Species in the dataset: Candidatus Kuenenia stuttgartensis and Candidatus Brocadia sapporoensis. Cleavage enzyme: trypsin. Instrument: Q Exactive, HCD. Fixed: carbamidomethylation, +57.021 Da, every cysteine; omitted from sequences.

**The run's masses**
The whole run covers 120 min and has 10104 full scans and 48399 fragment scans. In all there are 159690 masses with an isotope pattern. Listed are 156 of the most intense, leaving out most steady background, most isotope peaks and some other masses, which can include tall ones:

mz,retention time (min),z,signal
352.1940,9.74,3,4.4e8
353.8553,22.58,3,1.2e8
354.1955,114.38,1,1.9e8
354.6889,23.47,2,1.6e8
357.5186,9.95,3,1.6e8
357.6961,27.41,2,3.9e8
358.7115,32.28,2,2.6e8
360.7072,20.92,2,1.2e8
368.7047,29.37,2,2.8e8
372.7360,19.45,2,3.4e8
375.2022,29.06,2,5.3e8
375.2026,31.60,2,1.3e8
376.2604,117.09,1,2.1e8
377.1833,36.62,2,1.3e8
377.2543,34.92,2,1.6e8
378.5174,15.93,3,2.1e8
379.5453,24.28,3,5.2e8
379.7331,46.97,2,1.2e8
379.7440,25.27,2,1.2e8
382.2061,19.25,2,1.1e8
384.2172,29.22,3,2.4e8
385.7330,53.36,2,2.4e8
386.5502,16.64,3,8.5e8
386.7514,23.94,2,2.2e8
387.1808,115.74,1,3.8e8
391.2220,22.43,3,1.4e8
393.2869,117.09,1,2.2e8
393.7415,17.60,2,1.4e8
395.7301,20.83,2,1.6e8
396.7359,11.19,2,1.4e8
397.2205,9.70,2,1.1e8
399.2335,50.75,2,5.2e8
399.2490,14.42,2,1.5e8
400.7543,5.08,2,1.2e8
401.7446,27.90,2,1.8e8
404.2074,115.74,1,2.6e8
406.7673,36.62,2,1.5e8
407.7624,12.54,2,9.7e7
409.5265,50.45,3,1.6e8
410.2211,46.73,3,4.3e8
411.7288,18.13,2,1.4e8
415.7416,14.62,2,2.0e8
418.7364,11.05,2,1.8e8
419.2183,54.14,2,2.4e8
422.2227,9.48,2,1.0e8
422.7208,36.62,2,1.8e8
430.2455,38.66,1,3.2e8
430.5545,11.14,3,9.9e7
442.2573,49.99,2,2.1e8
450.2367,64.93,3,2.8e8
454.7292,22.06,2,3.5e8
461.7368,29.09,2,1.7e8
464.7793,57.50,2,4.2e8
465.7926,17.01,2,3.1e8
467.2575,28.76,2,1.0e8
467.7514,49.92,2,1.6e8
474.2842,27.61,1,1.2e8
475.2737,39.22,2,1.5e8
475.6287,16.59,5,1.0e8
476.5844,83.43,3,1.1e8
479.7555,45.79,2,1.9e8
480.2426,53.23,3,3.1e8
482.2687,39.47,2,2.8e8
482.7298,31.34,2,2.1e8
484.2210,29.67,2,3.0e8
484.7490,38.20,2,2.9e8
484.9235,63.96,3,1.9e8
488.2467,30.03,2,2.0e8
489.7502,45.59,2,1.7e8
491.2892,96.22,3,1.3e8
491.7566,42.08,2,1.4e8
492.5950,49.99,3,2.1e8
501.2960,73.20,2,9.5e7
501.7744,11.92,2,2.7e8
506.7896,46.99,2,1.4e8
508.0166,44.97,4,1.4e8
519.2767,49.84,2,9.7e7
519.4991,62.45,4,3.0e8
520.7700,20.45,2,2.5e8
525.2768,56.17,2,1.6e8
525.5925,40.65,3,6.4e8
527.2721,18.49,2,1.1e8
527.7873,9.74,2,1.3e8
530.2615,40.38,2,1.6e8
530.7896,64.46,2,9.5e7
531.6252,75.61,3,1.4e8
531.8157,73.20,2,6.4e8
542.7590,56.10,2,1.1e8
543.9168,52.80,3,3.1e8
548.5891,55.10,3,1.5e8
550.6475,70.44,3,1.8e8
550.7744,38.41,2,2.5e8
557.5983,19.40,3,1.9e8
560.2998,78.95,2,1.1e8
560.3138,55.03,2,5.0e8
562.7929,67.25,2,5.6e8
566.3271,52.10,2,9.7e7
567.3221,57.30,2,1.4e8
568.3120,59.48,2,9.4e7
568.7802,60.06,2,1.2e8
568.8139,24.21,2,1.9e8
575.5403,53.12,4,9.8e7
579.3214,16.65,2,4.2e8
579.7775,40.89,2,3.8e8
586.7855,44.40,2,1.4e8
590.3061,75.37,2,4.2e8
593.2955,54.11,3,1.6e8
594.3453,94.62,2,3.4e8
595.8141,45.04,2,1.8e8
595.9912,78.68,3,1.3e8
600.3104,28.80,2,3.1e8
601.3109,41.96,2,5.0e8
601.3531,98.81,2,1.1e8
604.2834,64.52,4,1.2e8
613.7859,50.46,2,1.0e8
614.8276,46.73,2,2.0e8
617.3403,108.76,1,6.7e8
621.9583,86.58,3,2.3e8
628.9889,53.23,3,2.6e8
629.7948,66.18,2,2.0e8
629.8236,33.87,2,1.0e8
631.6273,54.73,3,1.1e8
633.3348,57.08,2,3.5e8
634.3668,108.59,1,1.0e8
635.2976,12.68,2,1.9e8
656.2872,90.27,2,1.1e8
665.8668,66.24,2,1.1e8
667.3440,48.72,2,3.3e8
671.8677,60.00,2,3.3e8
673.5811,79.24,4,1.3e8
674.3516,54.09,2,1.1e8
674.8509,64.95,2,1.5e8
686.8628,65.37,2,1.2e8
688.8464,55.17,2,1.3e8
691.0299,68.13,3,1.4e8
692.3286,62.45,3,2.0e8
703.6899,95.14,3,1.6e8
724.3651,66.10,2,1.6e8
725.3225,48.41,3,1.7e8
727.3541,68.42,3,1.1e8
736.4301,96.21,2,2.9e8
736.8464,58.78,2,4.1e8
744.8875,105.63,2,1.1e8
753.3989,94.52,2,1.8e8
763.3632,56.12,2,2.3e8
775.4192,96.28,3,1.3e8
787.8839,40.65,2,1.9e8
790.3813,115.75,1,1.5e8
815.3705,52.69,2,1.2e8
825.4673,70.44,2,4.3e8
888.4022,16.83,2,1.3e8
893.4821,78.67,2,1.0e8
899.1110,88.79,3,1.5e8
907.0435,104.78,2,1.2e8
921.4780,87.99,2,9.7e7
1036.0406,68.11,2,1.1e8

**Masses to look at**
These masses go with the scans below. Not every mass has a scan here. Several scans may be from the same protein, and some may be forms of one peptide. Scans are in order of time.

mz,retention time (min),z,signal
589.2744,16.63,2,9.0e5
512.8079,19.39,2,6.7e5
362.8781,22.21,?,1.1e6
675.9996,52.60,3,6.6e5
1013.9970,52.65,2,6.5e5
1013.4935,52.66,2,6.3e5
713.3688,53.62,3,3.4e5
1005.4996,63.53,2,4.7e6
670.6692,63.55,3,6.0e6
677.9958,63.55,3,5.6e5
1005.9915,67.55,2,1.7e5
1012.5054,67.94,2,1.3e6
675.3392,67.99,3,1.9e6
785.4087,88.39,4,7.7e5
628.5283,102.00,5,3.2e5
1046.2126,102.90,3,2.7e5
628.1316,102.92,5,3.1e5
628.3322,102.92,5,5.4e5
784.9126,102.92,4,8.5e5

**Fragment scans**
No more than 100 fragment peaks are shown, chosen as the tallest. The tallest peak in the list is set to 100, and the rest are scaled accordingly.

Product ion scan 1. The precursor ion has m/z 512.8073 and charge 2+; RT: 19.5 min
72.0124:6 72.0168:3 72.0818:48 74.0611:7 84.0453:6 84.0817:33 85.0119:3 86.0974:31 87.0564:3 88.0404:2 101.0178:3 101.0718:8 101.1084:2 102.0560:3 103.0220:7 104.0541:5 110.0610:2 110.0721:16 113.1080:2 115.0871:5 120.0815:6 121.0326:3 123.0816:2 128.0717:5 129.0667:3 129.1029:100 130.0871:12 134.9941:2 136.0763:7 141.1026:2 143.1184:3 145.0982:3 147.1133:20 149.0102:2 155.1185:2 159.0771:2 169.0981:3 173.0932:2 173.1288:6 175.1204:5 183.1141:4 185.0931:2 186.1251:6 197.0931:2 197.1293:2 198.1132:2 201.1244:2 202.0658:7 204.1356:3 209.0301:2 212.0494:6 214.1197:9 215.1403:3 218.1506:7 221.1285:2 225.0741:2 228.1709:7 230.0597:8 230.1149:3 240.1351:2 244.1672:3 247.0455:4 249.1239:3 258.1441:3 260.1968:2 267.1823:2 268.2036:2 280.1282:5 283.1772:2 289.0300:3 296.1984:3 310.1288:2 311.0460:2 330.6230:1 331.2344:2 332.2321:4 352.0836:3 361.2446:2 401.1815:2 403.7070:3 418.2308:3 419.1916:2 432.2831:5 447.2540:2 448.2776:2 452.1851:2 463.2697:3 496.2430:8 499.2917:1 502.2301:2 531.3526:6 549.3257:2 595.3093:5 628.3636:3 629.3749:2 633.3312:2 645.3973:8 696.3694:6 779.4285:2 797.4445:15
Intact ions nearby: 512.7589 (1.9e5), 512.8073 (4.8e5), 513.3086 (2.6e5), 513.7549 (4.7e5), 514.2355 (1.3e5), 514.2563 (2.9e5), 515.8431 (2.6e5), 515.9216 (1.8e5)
Peptide candidates:
1. VKTFTSTLK 0.99
From: Uncharacterized protein (KsCSTR_48360, Q1PVQ6, Kuenenia stuttgartiensis)
Ions assigned: 72.08 is imm(V); 74.06 is imm(T); 84.08 is imm(K-NH3); 86.10 is imm(L/I); 101.11 is imm(K); 120.08 is imm(F); 129.10 is y(1)-H2O; 130.09 is y(1)-NH3; 147.11 is y(1); 228.17 is b(2); 260.20 is y(2); 361.24 is y(3); 448.28 is y(4); 463.27 is y(8)++; 549.33 is y(5); 779.43 is y(7)-H2O; 797.44 is y(7)

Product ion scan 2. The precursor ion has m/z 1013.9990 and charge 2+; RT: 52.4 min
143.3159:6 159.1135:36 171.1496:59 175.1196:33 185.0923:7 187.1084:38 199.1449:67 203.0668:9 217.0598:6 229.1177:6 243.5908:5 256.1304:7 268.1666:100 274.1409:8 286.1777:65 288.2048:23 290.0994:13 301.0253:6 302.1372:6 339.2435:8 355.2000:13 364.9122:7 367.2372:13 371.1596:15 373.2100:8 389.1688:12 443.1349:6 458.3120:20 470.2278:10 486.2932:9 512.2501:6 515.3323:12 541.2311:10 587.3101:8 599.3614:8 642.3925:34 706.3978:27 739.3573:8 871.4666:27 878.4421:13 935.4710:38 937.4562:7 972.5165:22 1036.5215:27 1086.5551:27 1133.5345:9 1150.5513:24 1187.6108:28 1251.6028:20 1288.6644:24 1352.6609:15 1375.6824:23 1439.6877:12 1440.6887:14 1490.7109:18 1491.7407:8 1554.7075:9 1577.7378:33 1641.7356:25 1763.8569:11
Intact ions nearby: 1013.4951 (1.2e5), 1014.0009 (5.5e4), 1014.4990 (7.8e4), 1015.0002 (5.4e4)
Peptide candidates:
1. VVSVSDSTTNTGGDTM[Oxidation]GIIR as its M+1 isotope 0.99
From: Uncharacterized protein (KsCSTR_48360, Q1PVQ6, Kuenenia stuttgartiensis)
Ions assigned: 159.11 is int VS-CO; 171.15 is a(2); 175.12 is y(1); 187.11 is int VS; 199.14 is b(2); 203.07 is int SD; 256.13 is int SVS-H2O; 268.17 is b(3)-H2O; 274.14 is int SVS; 286.18 is b(3); 288.20 is y(2); 290.10 is int SDS; 302.14 is int VSD; 367.24 is b(4)-H2O; 373.21 is int VSVS; 389.17 is int SVSD; 458.31 is y(4); 587.31 is b(6); 642.39 is y(6)-CH4SO; 706.40 is y(6); 871.47 is y(9)-CH4SO; 878.44 is y(8); 935.47 is y(9); 972.52 is y(10)-CH4SO; 1036.52 is y(10); 1086.56 is y(11)-CH4SO; 1133.53 is y(11)-NH3; 1150.55 is y(11); 1187.61 is y(12)-CH4SO; 1251.60 is y(12); 1288.66 is y(13)-CH4SO; 1352.66 is y(13); 1375.68 is y(14)-CH4SO; 1439.69 is y(14); 1440.69 is y(14) isotope; 1490.71 is y(15)-CH4SO; 1554.71 is y(15); 1641.74 is y(16); 1763.86 is y(18)-CH4SO

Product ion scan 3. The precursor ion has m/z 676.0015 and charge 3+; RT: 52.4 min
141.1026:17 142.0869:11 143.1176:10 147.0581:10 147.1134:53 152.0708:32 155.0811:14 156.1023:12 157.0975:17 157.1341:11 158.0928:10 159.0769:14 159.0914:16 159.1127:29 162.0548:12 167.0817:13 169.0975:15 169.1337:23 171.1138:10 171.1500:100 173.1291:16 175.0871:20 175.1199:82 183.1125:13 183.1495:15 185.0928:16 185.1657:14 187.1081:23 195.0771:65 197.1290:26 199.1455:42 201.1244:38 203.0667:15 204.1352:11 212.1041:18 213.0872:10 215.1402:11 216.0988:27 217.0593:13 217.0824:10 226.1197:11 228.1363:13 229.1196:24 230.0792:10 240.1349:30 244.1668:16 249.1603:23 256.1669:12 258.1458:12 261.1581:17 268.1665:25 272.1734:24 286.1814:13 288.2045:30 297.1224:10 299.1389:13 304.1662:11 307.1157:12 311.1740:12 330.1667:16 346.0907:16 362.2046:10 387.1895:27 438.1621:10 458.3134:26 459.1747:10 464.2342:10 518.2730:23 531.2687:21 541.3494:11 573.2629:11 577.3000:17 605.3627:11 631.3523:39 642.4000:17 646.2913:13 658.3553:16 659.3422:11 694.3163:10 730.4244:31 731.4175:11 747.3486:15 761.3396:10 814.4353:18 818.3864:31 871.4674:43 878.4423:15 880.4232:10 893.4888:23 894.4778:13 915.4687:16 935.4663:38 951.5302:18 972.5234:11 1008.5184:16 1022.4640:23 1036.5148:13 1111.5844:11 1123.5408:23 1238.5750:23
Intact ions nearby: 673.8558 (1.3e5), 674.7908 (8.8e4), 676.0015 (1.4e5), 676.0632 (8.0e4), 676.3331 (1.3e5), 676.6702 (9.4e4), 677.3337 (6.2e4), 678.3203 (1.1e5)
Peptide candidates:
1. VVSVSDSTTNTGGDTM[Oxidation]GIIR 0.90
From: Uncharacterized protein (KsCSTR_48360, Q1PVQ6, Kuenenia stuttgartiensis)
Ions assigned: 158.09 is y(1)-NH3; 171.15 is a(2); 175.12 is y(1); 199.15 is b(2); 216.10 is int TGG; 230.08 is int GGD; 268.17 is b(3)-H2O; 286.18 is b(3); 288.20 is y(2); 458.31 is y(4); 541.35 is y(5)-CH4SO; 642.40 is y(6)-CH4SO; 871.47 is y(9)-CH4SO; 878.44 is y(8); 935.47 is y(9); 1036.51 is y(10)

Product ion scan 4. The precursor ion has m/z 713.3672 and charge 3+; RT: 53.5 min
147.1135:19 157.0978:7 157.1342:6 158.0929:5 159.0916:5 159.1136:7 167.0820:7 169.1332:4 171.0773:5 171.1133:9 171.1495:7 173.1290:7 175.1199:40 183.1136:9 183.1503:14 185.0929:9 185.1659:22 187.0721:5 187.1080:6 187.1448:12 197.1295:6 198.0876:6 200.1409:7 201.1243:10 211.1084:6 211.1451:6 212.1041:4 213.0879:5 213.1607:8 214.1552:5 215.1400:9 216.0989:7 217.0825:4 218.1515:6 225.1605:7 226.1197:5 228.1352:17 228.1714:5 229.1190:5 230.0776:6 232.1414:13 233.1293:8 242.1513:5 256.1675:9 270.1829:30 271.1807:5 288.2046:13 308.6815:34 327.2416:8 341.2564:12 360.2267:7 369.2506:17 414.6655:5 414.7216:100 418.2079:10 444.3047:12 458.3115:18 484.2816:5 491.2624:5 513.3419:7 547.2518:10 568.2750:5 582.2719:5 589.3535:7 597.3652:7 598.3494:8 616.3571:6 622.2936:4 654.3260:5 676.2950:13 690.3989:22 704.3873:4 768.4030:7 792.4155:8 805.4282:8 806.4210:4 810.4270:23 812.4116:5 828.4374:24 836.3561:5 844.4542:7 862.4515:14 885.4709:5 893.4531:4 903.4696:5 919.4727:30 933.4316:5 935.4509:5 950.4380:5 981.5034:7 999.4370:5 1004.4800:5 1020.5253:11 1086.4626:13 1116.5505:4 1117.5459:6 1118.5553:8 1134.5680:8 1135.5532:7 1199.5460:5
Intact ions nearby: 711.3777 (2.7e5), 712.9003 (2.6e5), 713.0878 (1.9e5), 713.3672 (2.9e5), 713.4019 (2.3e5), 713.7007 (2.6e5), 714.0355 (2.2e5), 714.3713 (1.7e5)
Against scan 3, the neutral mass is about 112.10 Da heavier. Shared peaks include that scan's y(1), y(2) and y(4).
Peptide candidates:
1. KVVSVSDSTTNTGGDTMGIIR 0.99
From: Uncharacterized protein (KsCSTR_48360, Q1PVQ6, Kuenenia stuttgartiensis)
Ions assigned: 158.09 is y(1)-NH3; 175.12 is y(1); 198.09 is int TGG-H2O; 211.15 is b(2)-NH3; 216.10 is int TGG; 228.17 is b(2); 230.08 is int GGD; 271.18 is y(2)-NH3; 288.20 is y(2); 327.24 is b(3); 458.31 is y(4); 513.34 is b(5); 589.35 is y(5); 690.40 is y(6); 805.43 is y(7); 862.45 is y(8); 885.47 is b(9)-H2O; 919.47 is y(9); 1020.53 is y(10); 1116.55 is y(11)-H2O; 1117.55 is y(11)-NH3; 1118.56 is y(11)-NH3 isotope; 1134.57 is y(11)

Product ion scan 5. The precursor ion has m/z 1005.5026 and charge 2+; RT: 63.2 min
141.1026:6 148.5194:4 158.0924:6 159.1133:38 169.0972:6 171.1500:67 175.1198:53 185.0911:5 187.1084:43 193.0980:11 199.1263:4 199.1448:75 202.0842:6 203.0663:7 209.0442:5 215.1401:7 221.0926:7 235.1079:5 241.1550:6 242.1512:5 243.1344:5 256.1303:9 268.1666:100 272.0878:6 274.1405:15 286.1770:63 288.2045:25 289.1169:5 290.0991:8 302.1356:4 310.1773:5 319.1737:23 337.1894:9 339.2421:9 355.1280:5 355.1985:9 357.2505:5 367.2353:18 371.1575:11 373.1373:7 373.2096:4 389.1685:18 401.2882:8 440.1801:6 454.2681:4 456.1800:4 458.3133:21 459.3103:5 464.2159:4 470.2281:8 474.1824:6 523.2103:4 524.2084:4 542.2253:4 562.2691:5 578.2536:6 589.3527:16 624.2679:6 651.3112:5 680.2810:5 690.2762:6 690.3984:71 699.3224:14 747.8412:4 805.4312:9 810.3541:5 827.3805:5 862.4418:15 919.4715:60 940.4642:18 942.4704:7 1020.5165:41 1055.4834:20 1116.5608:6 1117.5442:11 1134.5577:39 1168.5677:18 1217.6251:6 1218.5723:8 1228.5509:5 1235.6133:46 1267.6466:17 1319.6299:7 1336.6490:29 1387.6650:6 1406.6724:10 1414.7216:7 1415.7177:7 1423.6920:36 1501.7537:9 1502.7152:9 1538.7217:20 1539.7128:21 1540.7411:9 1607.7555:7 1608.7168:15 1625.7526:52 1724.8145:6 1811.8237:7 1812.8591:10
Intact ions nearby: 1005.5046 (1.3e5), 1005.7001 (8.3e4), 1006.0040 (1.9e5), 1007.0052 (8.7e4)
Relative to scan 3, this peptide measures about 15.99 Da lighter. Recurring here: scan 3's b(2), b(3), y(1), y(2) and y(4). Moved by the same mass: that scan's y(8) to 862.44, y(9) to 919.47, y(10) to 1020.52.
Peptide candidates:
1. VVSVSDSTTNTGGDTMGIIR 0.99
From: Uncharacterized protein (KsCSTR_48360, Q1PVQ6, Kuenenia stuttgartiensis)
Ions assigned: 158.09 is y(1)-NH3; 159.11 is int VS-CO; 169.10 is int VS-H2O; 171.15 is a(2); 175.12 is y(1); 187.11 is int VS; 199.14 is b(2); 203.07 is int SD; 256.13 is int SVS-H2O; 268.17 is b(3)-H2O; 272.09 is int SDS-H2O; 274.14 is int SVS; 286.18 is b(3); 288.20 is y(2); 290.10 is int SDS; 302.14 is int VSD; 367.24 is b(4)-H2O; 373.21 is int VSVS; 389.17 is int SVSD; 401.29 is y(3); 454.27 is b(5)-H2O; 458.31 is y(4); 589.35 is y(5); 690.40 is y(6); 805.43 is y(7); 862.44 is y(8); 919.47 is y(9); 1020.52 is y(10); 1116.56 is y(11)-H2O; 1117.54 is y(11)-NH3; 1134.56 is y(11); 1218.57 is y(12)-NH3; 1235.61 is y(12); 1319.63 is y(13)-NH3; 1336.65 is y(13); 1406.67 is y(14)-NH3; 1423.69 is y(14); 1538.72 is y(15); 1539.71 is y(15) isotope; 1607.76 is y(16)-H2O; 1608.72 is y(16)-NH3; 1625.75 is y(16); 1724.81 is y(17)

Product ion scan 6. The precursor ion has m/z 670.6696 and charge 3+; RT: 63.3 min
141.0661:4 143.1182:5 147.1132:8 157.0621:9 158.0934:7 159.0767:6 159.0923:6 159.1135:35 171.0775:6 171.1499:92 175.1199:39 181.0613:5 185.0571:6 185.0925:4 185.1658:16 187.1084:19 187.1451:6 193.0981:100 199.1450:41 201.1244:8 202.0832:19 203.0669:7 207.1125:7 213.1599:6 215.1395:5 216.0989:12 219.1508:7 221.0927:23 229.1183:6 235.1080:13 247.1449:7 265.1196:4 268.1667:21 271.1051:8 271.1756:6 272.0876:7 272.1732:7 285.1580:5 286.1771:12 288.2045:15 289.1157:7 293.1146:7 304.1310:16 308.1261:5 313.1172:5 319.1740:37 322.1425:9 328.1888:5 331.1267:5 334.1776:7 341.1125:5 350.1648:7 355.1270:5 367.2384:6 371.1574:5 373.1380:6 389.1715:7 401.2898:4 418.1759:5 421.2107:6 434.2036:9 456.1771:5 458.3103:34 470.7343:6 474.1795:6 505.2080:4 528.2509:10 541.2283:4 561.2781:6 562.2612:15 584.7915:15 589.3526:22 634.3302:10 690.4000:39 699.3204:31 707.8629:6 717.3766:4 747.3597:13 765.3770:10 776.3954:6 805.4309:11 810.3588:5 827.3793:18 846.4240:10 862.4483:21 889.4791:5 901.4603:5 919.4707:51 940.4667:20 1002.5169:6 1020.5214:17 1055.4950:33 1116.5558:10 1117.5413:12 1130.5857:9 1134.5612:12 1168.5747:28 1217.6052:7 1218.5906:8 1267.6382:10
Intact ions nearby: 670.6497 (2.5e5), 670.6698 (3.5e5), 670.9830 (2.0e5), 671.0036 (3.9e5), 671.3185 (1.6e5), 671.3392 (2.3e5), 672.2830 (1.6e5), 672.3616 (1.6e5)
Same neutral mass as scan 5, in a different charge state and at about the same time. Shared peaks include that scan's y(4), y(5), y(6), y(7), y(8), y(9), y(10) and y(11).
Peptide candidates:
1. VVSVSDSTTNTGGDTMGIIR 0.99
From: Uncharacterized protein (KsCSTR_48360, Q1PVQ6, Kuenenia stuttgartiensis)
Ions assigned: 158.09 is y(1)-NH3; 171.15 is a(2); 175.12 is y(1); 199.15 is b(2); 216.10 is int TGG; 268.17 is b(3)-H2O; 271.18 is y(2)-NH3; 286.18 is b(3); 288.20 is y(2); 331.13 is int TGGD; 367.24 is b(4)-H2O; 389.17 is int SVSD; 401.29 is y(3); 458.31 is y(4); 589.35 is y(5); 690.40 is y(6); 805.43 is y(7); 862.45 is y(8); 901.46 is y(9)-H2O; 919.47 is y(9); 1002.52 is y(10)-H2O; 1020.52 is y(10); 1116.56 is y(11)-H2O; 1117.54 is y(11)-NH3; 1134.56 is y(11); 1217.61 is y(12)-H2O; 1218.59 is y(12)-NH3

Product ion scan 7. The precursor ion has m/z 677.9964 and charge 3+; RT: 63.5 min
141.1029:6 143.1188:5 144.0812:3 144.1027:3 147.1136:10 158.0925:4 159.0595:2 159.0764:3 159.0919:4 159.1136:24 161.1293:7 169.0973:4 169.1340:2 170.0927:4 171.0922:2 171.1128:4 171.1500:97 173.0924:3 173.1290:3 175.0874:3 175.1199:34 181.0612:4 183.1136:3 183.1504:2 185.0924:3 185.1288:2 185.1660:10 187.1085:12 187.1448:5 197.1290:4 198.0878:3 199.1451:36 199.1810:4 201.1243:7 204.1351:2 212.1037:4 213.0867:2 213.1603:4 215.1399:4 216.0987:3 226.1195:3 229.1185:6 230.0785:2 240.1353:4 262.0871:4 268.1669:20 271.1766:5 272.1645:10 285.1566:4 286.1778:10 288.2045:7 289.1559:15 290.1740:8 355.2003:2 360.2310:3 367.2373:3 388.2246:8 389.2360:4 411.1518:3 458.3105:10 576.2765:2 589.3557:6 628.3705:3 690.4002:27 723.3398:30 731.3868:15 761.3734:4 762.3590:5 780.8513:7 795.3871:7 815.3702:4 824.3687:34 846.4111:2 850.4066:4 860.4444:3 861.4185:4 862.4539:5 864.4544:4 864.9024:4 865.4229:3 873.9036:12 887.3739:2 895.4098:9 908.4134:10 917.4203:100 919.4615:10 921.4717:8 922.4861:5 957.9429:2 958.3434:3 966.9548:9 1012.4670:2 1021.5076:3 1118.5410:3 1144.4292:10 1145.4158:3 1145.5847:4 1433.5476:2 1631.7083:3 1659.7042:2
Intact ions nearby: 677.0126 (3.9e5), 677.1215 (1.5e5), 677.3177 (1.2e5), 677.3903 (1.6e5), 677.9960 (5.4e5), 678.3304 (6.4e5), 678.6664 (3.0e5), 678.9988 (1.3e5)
Compared with scan 5, the neutral mass is about 21.98 Da heavier. Shared peaks include that scan's b(2), b(3), y(1), y(2), y(4), y(5), y(6) and y(8).
Peptide candidates:
1. VVSVSDSTTNTGGDTMGIIR with a sodium ion in place of a proton (+21.982 Da) (unlocalised) 0.90
From: Uncharacterized protein (KsCSTR_48360, Q1PVQ6, Kuenenia stuttgartiensis)
Ions assigned: 143.12 is int GI-CO; 158.09 is y(1)-NH3; 159.08 is int TG; 159.11 is int VS-CO; 169.10 is int VS-H2O; 171.11 is int GI; 171.15 is a(2); 175.12 is y(1); 187.11 is int VS; 198.09 is int TN-H2O; 199.15 is b(2); 216.10 is int TN; 230.08 is int GGD; 268.17 is b(3)-H2O; 271.18 is y(2)-NH3; 286.18 is b(3); 288.20 is y(2); 367.24 is b(4)-H2O; 411.15 is int SVSD[Cation:Na]; 458.31 is y(4); 589.36 is y(5); 690.40 is y(6); 780.85 is y(15)++; 815.37 is y(16)-H2O++; 824.37 is y(16)++; 862.45 is y(8); 864.90 is y(17)-H2O++; 873.90 is y(17)++; 908.41 is y(18)-H2O++; 917.42 is y(18)++; 957.94 is y(19)-H2O++; 966.95 is y(19)++; 1012.47 is b(10)

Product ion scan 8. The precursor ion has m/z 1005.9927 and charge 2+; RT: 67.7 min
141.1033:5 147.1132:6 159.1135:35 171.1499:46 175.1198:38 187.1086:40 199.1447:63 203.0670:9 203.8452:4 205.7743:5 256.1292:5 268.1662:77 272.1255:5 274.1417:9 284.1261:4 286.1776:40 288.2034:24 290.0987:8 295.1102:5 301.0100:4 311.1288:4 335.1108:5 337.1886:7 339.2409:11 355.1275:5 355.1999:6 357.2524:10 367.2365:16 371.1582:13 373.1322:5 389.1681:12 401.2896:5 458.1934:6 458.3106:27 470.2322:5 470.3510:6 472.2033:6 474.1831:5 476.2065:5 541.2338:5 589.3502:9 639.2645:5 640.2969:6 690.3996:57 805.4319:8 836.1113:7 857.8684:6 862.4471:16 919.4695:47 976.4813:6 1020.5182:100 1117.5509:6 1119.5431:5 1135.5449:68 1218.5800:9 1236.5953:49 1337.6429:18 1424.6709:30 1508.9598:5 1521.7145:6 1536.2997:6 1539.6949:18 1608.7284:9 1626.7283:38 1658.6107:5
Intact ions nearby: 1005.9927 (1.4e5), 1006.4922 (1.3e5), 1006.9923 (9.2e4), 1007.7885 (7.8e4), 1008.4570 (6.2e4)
Against scan 5, this peptide measures about 0.98 Da heavier. Recurring here: that scan's y(3), y(4), y(5), y(6), y(7), y(8), y(9) and y(10). Moved by the same mass: scan 5's y(11) to 1135.54, y(12) to 1236.60, y(13) to 1337.64, y(14) to 1424.67, y(15) to 1539.69.
Peptide candidates:
1. VVSVSDSTTN[Deamidated]TGGDTMGIIR 0.99
From: Uncharacterized protein (KsCSTR_48360, Q1PVQ6, Kuenenia stuttgartiensis)
Ions assigned: 159.11 is int VS-CO; 171.15 is a(2); 175.12 is y(1); 187.11 is int VS; 199.14 is b(2); 203.07 is int SD; 256.13 is int SVS-H2O; 268.17 is b(3)-H2O; 274.14 is int SVS; 286.18 is b(3); 288.20 is y(2); 290.10 is int SDS; 367.24 is b(4)-H2O; 389.17 is int SVSD; 401.29 is y(3); 458.31 is y(4); 589.35 is y(5); 690.40 is y(6); 805.43 is y(7); 862.45 is y(8); 919.47 is y(9); 1020.52 is y(10); 1135.54 is y(11); 1218.58 is y(12)-H2O; 1236.60 is y(12); 1337.64 is y(13); 1424.67 is y(14); 1539.69 is y(15); 1608.73 is y(16)-H2O; 1626.73 is y(16)

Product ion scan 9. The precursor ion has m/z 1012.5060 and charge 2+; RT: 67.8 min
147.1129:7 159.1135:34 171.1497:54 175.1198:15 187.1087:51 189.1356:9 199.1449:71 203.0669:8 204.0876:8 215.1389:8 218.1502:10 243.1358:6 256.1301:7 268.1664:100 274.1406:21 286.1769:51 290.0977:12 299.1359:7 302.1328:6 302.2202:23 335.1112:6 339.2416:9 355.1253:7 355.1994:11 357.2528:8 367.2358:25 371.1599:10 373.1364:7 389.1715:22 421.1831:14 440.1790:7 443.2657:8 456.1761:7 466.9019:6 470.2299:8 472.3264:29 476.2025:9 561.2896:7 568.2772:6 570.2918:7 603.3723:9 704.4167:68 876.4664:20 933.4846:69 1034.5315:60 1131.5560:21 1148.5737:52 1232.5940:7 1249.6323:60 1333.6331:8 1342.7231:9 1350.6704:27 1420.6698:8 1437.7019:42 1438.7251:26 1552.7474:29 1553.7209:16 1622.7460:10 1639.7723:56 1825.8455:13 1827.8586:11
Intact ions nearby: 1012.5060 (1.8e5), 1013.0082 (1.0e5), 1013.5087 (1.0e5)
Relative to scan 5, this peptide measures about 14.01 Da heavier. Recurring here: that scan's b(2) and b(3). Moved by the same mass: scan 5's y(2) to 302.22, y(4) to 472.33, y(5) to 603.37, y(6) to 704.42, y(8) to 876.47.
Peptide candidates:
1. VVSVSDSTTNTGGDTMGIIR[Methyl] 0.85
From: Uncharacterized protein (KsCSTR_48360, Q1PVQ6, Kuenenia stuttgartiensis)
Ions assigned: 159.11 is int VS-CO; 171.15 is a(2); 187.11 is int VS; 189.14 is y(1); 199.14 is b(2); 203.07 is int SD; 256.13 is int SVS-H2O; 268.17 is b(3)-H2O; 274.14 is int SVS; 286.18 is b(3); 290.10 is int SDS; 302.22 is y(2); 367.24 is b(4)-H2O; 389.17 is int SVSD; 472.33 is y(4); 603.37 is y(5); 704.42 is y(6); 876.47 is y(8); 933.48 is y(9); 1034.53 is y(10); 1131.56 is y(11)-NH3; 1148.57 is y(11); 1232.59 is y(12)-NH3; 1249.63 is y(12); 1333.63 is y(13)-NH3; 1350.67 is y(13); 1420.67 is y(14)-NH3; 1437.70 is y(14); 1552.75 is y(15); 1622.75 is y(16)-NH3; 1639.77 is y(16); 1825.85 is y(18)

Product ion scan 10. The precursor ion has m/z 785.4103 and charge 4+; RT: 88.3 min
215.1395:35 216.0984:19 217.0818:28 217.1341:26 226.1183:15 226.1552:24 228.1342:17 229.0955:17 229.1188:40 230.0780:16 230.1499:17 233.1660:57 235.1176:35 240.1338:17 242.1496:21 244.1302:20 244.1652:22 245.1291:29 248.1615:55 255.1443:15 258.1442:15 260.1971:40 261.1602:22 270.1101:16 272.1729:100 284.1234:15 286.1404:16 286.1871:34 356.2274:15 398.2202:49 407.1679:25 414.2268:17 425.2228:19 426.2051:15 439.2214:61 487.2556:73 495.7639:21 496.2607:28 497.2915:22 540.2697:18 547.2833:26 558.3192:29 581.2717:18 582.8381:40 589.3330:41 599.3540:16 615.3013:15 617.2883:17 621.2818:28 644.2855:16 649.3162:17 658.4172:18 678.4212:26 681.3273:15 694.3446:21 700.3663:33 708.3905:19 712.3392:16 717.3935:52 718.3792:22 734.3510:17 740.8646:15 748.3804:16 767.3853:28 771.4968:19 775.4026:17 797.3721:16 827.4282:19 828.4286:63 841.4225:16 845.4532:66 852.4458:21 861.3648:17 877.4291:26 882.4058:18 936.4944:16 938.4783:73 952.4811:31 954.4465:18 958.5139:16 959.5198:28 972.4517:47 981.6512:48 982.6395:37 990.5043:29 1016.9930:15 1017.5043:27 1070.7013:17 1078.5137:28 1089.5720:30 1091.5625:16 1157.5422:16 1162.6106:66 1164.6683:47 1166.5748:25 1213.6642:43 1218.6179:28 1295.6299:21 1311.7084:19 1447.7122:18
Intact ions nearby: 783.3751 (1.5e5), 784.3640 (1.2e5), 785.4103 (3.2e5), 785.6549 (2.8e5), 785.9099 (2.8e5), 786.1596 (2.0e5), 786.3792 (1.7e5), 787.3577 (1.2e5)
Peptide candidates:
1. IFHVHNELVELDKEVNDFLQQNNITK as its M+2 isotope 0.55
2. IFHVHNELVELDKEVN[Deamidated]DFLQQNNITK as its M+1 isotope 0.45
The 1 Da shift has two readings: isotope or deamidation.
From: Uncharacterized protein (KsCSTR_48360, Q1PVQ6, Kuenenia stuttgartiensis)
Ions assigned, taking the likeliest candidate: 230.15 is y(2)-H2O; 233.17 is a(2); 248.16 is y(2); 261.16 is b(2); 398.22 is b(3); 414.23 is y(7)-H2O++; 439.22 is b(7)++; 487.26 is b(8)-NH3++; 495.76 is b(8)++; 496.26 is b(8)++ isotope; 497.29 is b(4); 589.33 is y(5); 700.37 is y(6)-NH3; 717.39 is y(6); 748.38 is b(6); 827.43 is y(7)-H2O; 828.43 is y(7)-NH3; 845.45 is y(7); 852.45 is b(14)++; 877.43 is b(7); 990.50 is b(8); 1089.57 is b(9); 1218.62 is b(10)

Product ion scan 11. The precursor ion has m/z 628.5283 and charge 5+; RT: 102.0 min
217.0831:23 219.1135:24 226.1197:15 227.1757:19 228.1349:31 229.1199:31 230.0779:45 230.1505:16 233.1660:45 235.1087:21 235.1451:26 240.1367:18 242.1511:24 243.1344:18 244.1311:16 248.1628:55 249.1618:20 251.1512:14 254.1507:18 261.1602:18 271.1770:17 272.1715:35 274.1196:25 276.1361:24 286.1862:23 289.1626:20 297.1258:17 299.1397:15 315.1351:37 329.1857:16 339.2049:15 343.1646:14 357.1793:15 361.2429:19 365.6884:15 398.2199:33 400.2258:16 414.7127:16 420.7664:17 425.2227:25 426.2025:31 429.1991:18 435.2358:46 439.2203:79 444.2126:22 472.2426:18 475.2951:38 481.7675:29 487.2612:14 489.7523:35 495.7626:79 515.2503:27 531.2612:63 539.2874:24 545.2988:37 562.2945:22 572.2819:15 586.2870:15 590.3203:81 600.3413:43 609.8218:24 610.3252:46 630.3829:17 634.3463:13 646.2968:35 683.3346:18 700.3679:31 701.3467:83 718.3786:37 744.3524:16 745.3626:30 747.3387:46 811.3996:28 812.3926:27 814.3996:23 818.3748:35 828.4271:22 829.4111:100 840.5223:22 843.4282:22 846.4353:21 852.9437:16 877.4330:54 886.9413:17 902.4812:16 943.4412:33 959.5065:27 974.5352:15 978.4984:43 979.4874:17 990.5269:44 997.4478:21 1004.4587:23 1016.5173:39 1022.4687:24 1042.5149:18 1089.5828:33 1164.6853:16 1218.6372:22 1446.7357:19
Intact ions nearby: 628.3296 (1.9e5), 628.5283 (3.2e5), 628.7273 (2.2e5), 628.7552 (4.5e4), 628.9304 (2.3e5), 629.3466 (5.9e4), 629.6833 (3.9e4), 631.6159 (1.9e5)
Peptide candidates:
1. IFHVHNELVELDKEVNDFLQQN[Deamidated]NITK as its M+1 isotope 0.65
2. IFHVHNELVELDKEVNDFLQQNN[Deamidated]ITK as its M+1 isotope 0.25
From: Uncharacterized protein (KsCSTR_48360, Q1PVQ6, Kuenenia stuttgartiensis)
Ions assigned, taking the likeliest candidate: 230.15 is y(2)-H2O; 233.17 is a(2); 248.16 is y(2); 261.16 is b(2); 329.19 is int NIT; 343.16 is int EVN; 357.18 is int NEL; 361.24 is y(3); 365.69 is b(6)-H2O++; 398.22 is b(3); 414.71 is y(7)-H2O++; 439.22 is b(7)++; 444.21 is int N[Deamidated]NIT; 472.24 is int DKEV; 475.30 is y(4); 495.76 is b(8)++; 545.30 is b(9)++; 590.32 is y(5); 609.82 is b(10)++; 610.33 is b(10)++ isotope; 634.35 is b(5); 700.37 is y(6)-H2O; 701.35 is y(6)-NH3; 718.38 is y(6); 828.43 is y(7)-H2O; 829.41 is y(7)-NH3; 843.43 is b(14)-H2O++; 846.44 is y(7); 877.43 is b(7); 959.51 is y(8); 990.53 is b(8); 1016.52 is b(17)++; 1089.58 is b(9); 1218.64 is b(10); 1446.74 is b(12)

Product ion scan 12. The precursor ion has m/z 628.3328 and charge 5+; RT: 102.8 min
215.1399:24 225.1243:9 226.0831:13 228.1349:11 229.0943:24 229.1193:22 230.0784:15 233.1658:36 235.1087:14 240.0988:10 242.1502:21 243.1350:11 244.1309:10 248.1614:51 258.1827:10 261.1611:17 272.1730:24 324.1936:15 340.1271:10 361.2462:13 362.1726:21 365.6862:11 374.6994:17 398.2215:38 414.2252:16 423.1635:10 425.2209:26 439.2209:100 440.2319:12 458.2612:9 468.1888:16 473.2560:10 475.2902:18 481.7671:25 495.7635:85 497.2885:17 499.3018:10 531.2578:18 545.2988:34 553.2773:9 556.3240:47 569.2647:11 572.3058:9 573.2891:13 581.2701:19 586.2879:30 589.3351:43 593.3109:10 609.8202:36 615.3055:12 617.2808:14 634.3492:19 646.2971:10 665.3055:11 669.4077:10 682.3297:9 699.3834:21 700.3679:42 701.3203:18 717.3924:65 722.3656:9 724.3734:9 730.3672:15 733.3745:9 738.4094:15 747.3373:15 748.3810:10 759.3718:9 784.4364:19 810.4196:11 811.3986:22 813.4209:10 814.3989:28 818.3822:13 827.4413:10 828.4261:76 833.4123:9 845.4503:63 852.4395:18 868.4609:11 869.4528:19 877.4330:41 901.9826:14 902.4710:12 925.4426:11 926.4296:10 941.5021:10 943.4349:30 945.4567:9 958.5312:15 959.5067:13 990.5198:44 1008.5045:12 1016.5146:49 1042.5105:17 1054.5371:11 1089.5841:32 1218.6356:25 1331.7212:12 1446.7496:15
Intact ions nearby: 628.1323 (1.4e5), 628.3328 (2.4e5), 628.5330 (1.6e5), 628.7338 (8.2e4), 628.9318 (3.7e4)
Peptide candidates:
1. IFHVHNELVELDKEVNDFLQQNNITK as its M+1 isotope 0.99
From: Uncharacterized protein (KsCSTR_48360, Q1PVQ6, Kuenenia stuttgartiensis)
Ions assigned: 215.14 is int IT; 225.12 is int EL-H2O; 228.13 is int NI; 229.09 is int NN; 229.12 is int VE; 230.08 is int ND; 233.17 is a(2); 242.15 is int LQ; 243.14 is int EL; 244.13 is int DK; 248.16 is y(2); 261.16 is b(2); 361.25 is y(3); 374.70 is b(6)++; 398.22 is b(3); 414.23 is y(7)-H2O++; 439.22 is b(7)++; 458.26 is y(4)-NH3; 475.29 is y(4); 495.76 is b(8)++; 497.29 is b(4); 545.30 is b(9)++; 572.31 is y(5)-NH3; 589.34 is y(5); 609.82 is b(10)++; 634.35 is b(5); 699.38 is y(6)-H2O; 700.37 is y(6)-NH3; 717.39 is y(6); 827.44 is y(7)-H2O; 828.43 is y(7)-NH3; 845.45 is y(7); 852.44 is b(14)++; 877.43 is b(7); 901.98 is b(15)++; 941.50 is y(8)-NH3; 958.53 is y(8); 990.52 is b(8); 1016.51 is b(17)++; 1089.58 is b(9); 1218.64 is b(10); 1331.72 is b(11); 1446.75 is b(12)

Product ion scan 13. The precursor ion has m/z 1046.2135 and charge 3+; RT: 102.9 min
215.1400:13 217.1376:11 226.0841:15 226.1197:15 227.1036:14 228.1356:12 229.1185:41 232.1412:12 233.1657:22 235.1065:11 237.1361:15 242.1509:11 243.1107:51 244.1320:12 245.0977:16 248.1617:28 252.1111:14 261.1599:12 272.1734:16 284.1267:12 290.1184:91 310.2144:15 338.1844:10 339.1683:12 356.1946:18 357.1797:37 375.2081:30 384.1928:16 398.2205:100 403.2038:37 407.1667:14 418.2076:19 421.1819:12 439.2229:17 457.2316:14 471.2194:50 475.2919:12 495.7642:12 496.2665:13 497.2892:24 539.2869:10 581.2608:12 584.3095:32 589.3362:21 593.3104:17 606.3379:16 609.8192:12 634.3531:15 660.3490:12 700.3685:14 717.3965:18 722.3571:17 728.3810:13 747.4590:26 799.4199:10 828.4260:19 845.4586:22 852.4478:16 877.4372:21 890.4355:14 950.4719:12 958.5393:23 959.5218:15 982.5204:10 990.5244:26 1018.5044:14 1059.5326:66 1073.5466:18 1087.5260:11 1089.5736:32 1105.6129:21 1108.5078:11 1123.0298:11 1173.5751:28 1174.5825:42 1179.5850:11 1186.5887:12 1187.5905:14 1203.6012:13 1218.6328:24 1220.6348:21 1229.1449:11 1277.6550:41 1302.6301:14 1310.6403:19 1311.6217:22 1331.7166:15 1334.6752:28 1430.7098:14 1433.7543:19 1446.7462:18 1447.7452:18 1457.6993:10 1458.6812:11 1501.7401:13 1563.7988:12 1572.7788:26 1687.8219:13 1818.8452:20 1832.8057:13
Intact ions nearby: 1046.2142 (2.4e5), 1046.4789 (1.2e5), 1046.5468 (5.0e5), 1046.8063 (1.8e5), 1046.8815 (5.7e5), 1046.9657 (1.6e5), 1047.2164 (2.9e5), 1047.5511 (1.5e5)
Peptide candidates:
1. IFHVHNELVELDKEVNDFLQQNNITK 0.99
From: Uncharacterized protein (KsCSTR_48360, Q1PVQ6, Kuenenia stuttgartiensis)
Ions assigned: 233.17 is a(2); 248.16 is y(2); 261.16 is b(2); 339.17 is int NEL-H2O; 357.18 is int NEL; 398.22 is b(3); 439.22 is b(7)++; 457.23 is int VELD; 475.29 is y(4); 495.76 is b(8)++; 496.27 is b(8)++ isotope; 497.29 is b(4); 589.34 is y(5); 609.82 is b(10)++; 634.35 is b(5); 700.37 is y(6)-NH3; 717.40 is y(6); 828.43 is y(7)-NH3; 845.46 is y(7); 852.45 is b(14)++; 877.44 is b(7); 958.54 is y(8); 990.52 is b(8); 1105.61 is y(9); 1203.60 is y(10)-NH3; 1218.63 is b(10); 1220.63 is y(10); 1331.72 is b(11); 1334.68 is y(11); 1433.75 is y(12); 1446.75 is b(12); 1447.75 is b(12) isotope

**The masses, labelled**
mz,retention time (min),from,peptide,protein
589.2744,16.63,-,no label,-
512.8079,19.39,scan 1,VKTFTSTLK,Uncharacterized protein (Q1PVQ6)
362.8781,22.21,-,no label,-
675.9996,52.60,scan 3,VVSVSDSTTNTGGDTM[Oxidation]GIIR,Uncharacterized protein (Q1PVQ6)
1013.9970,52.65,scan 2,VVSVSDSTTNTGGDTM[Oxidation]GIIR as its M+1 isotope,Uncharacterized protein (Q1PVQ6)
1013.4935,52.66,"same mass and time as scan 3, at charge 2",VVSVSDSTTNTGGDTM[Oxidation]GIIR,Uncharacterized protein (Q1PVQ6)
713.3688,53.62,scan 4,KVVSVSDSTTNTGGDTMGIIR,Uncharacterized protein (Q1PVQ6)
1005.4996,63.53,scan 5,VVSVSDSTTNTGGDTMGIIR,Uncharacterized protein (Q1PVQ6)
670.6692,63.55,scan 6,VVSVSDSTTNTGGDTMGIIR,Uncharacterized protein (Q1PVQ6)
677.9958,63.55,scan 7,"VVSVSDSTTNTGGDTMGIIR, carrying a sodium ion in place of a proton (+21.982 Da) at an undetermined site",Uncharacterized protein (Q1PVQ6)
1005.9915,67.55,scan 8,VVSVSDSTTN[Deamidated]TGGDTMGIIR,Uncharacterized protein (Q1PVQ6)
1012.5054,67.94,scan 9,VVSVSDSTTNTGGDTMGIIR[Methyl],Uncharacterized protein (Q1PVQ6)
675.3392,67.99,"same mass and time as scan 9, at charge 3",VVSVSDSTTNTGGDTMGIIR[Methyl],Uncharacterized protein (Q1PVQ6)
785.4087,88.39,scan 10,IFHVHNELVELDKEVNDFLQQNNITK as its M+2 isotope (uncertain),Uncharacterized protein (Q1PVQ6)
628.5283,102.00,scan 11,IFHVHNELVELDKEVNDFLQQN[Deamidated]NITK as its M+1 isotope (uncertain),Uncharacterized protein (Q1PVQ6)
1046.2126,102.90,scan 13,IFHVHNELVELDKEVNDFLQQNNITK,Uncharacterized protein (Q1PVQ6)
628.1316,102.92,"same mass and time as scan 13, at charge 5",IFHVHNELVELDKEVNDFLQQNNITK,Uncharacterized protein (Q1PVQ6)
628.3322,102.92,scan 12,IFHVHNELVELDKEVNDFLQQNNITK as its M+1 isotope,Uncharacterized protein (Q1PVQ6)
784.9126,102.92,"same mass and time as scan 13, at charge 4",IFHVHNELVELDKEVNDFLQQNNITK,Uncharacterized protein (Q1PVQ6)

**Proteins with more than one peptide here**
- Scans 1, 2, 3, 4, 5, 6, 7, 8, 9, 10, 11, 12 and 13: 4 peptides of Uncharacterized protein (KsCSTR_48360, Q1PVQ6, Kuenenia stuttgartiensis). These scans cover residues 4-58 of its 64 residues.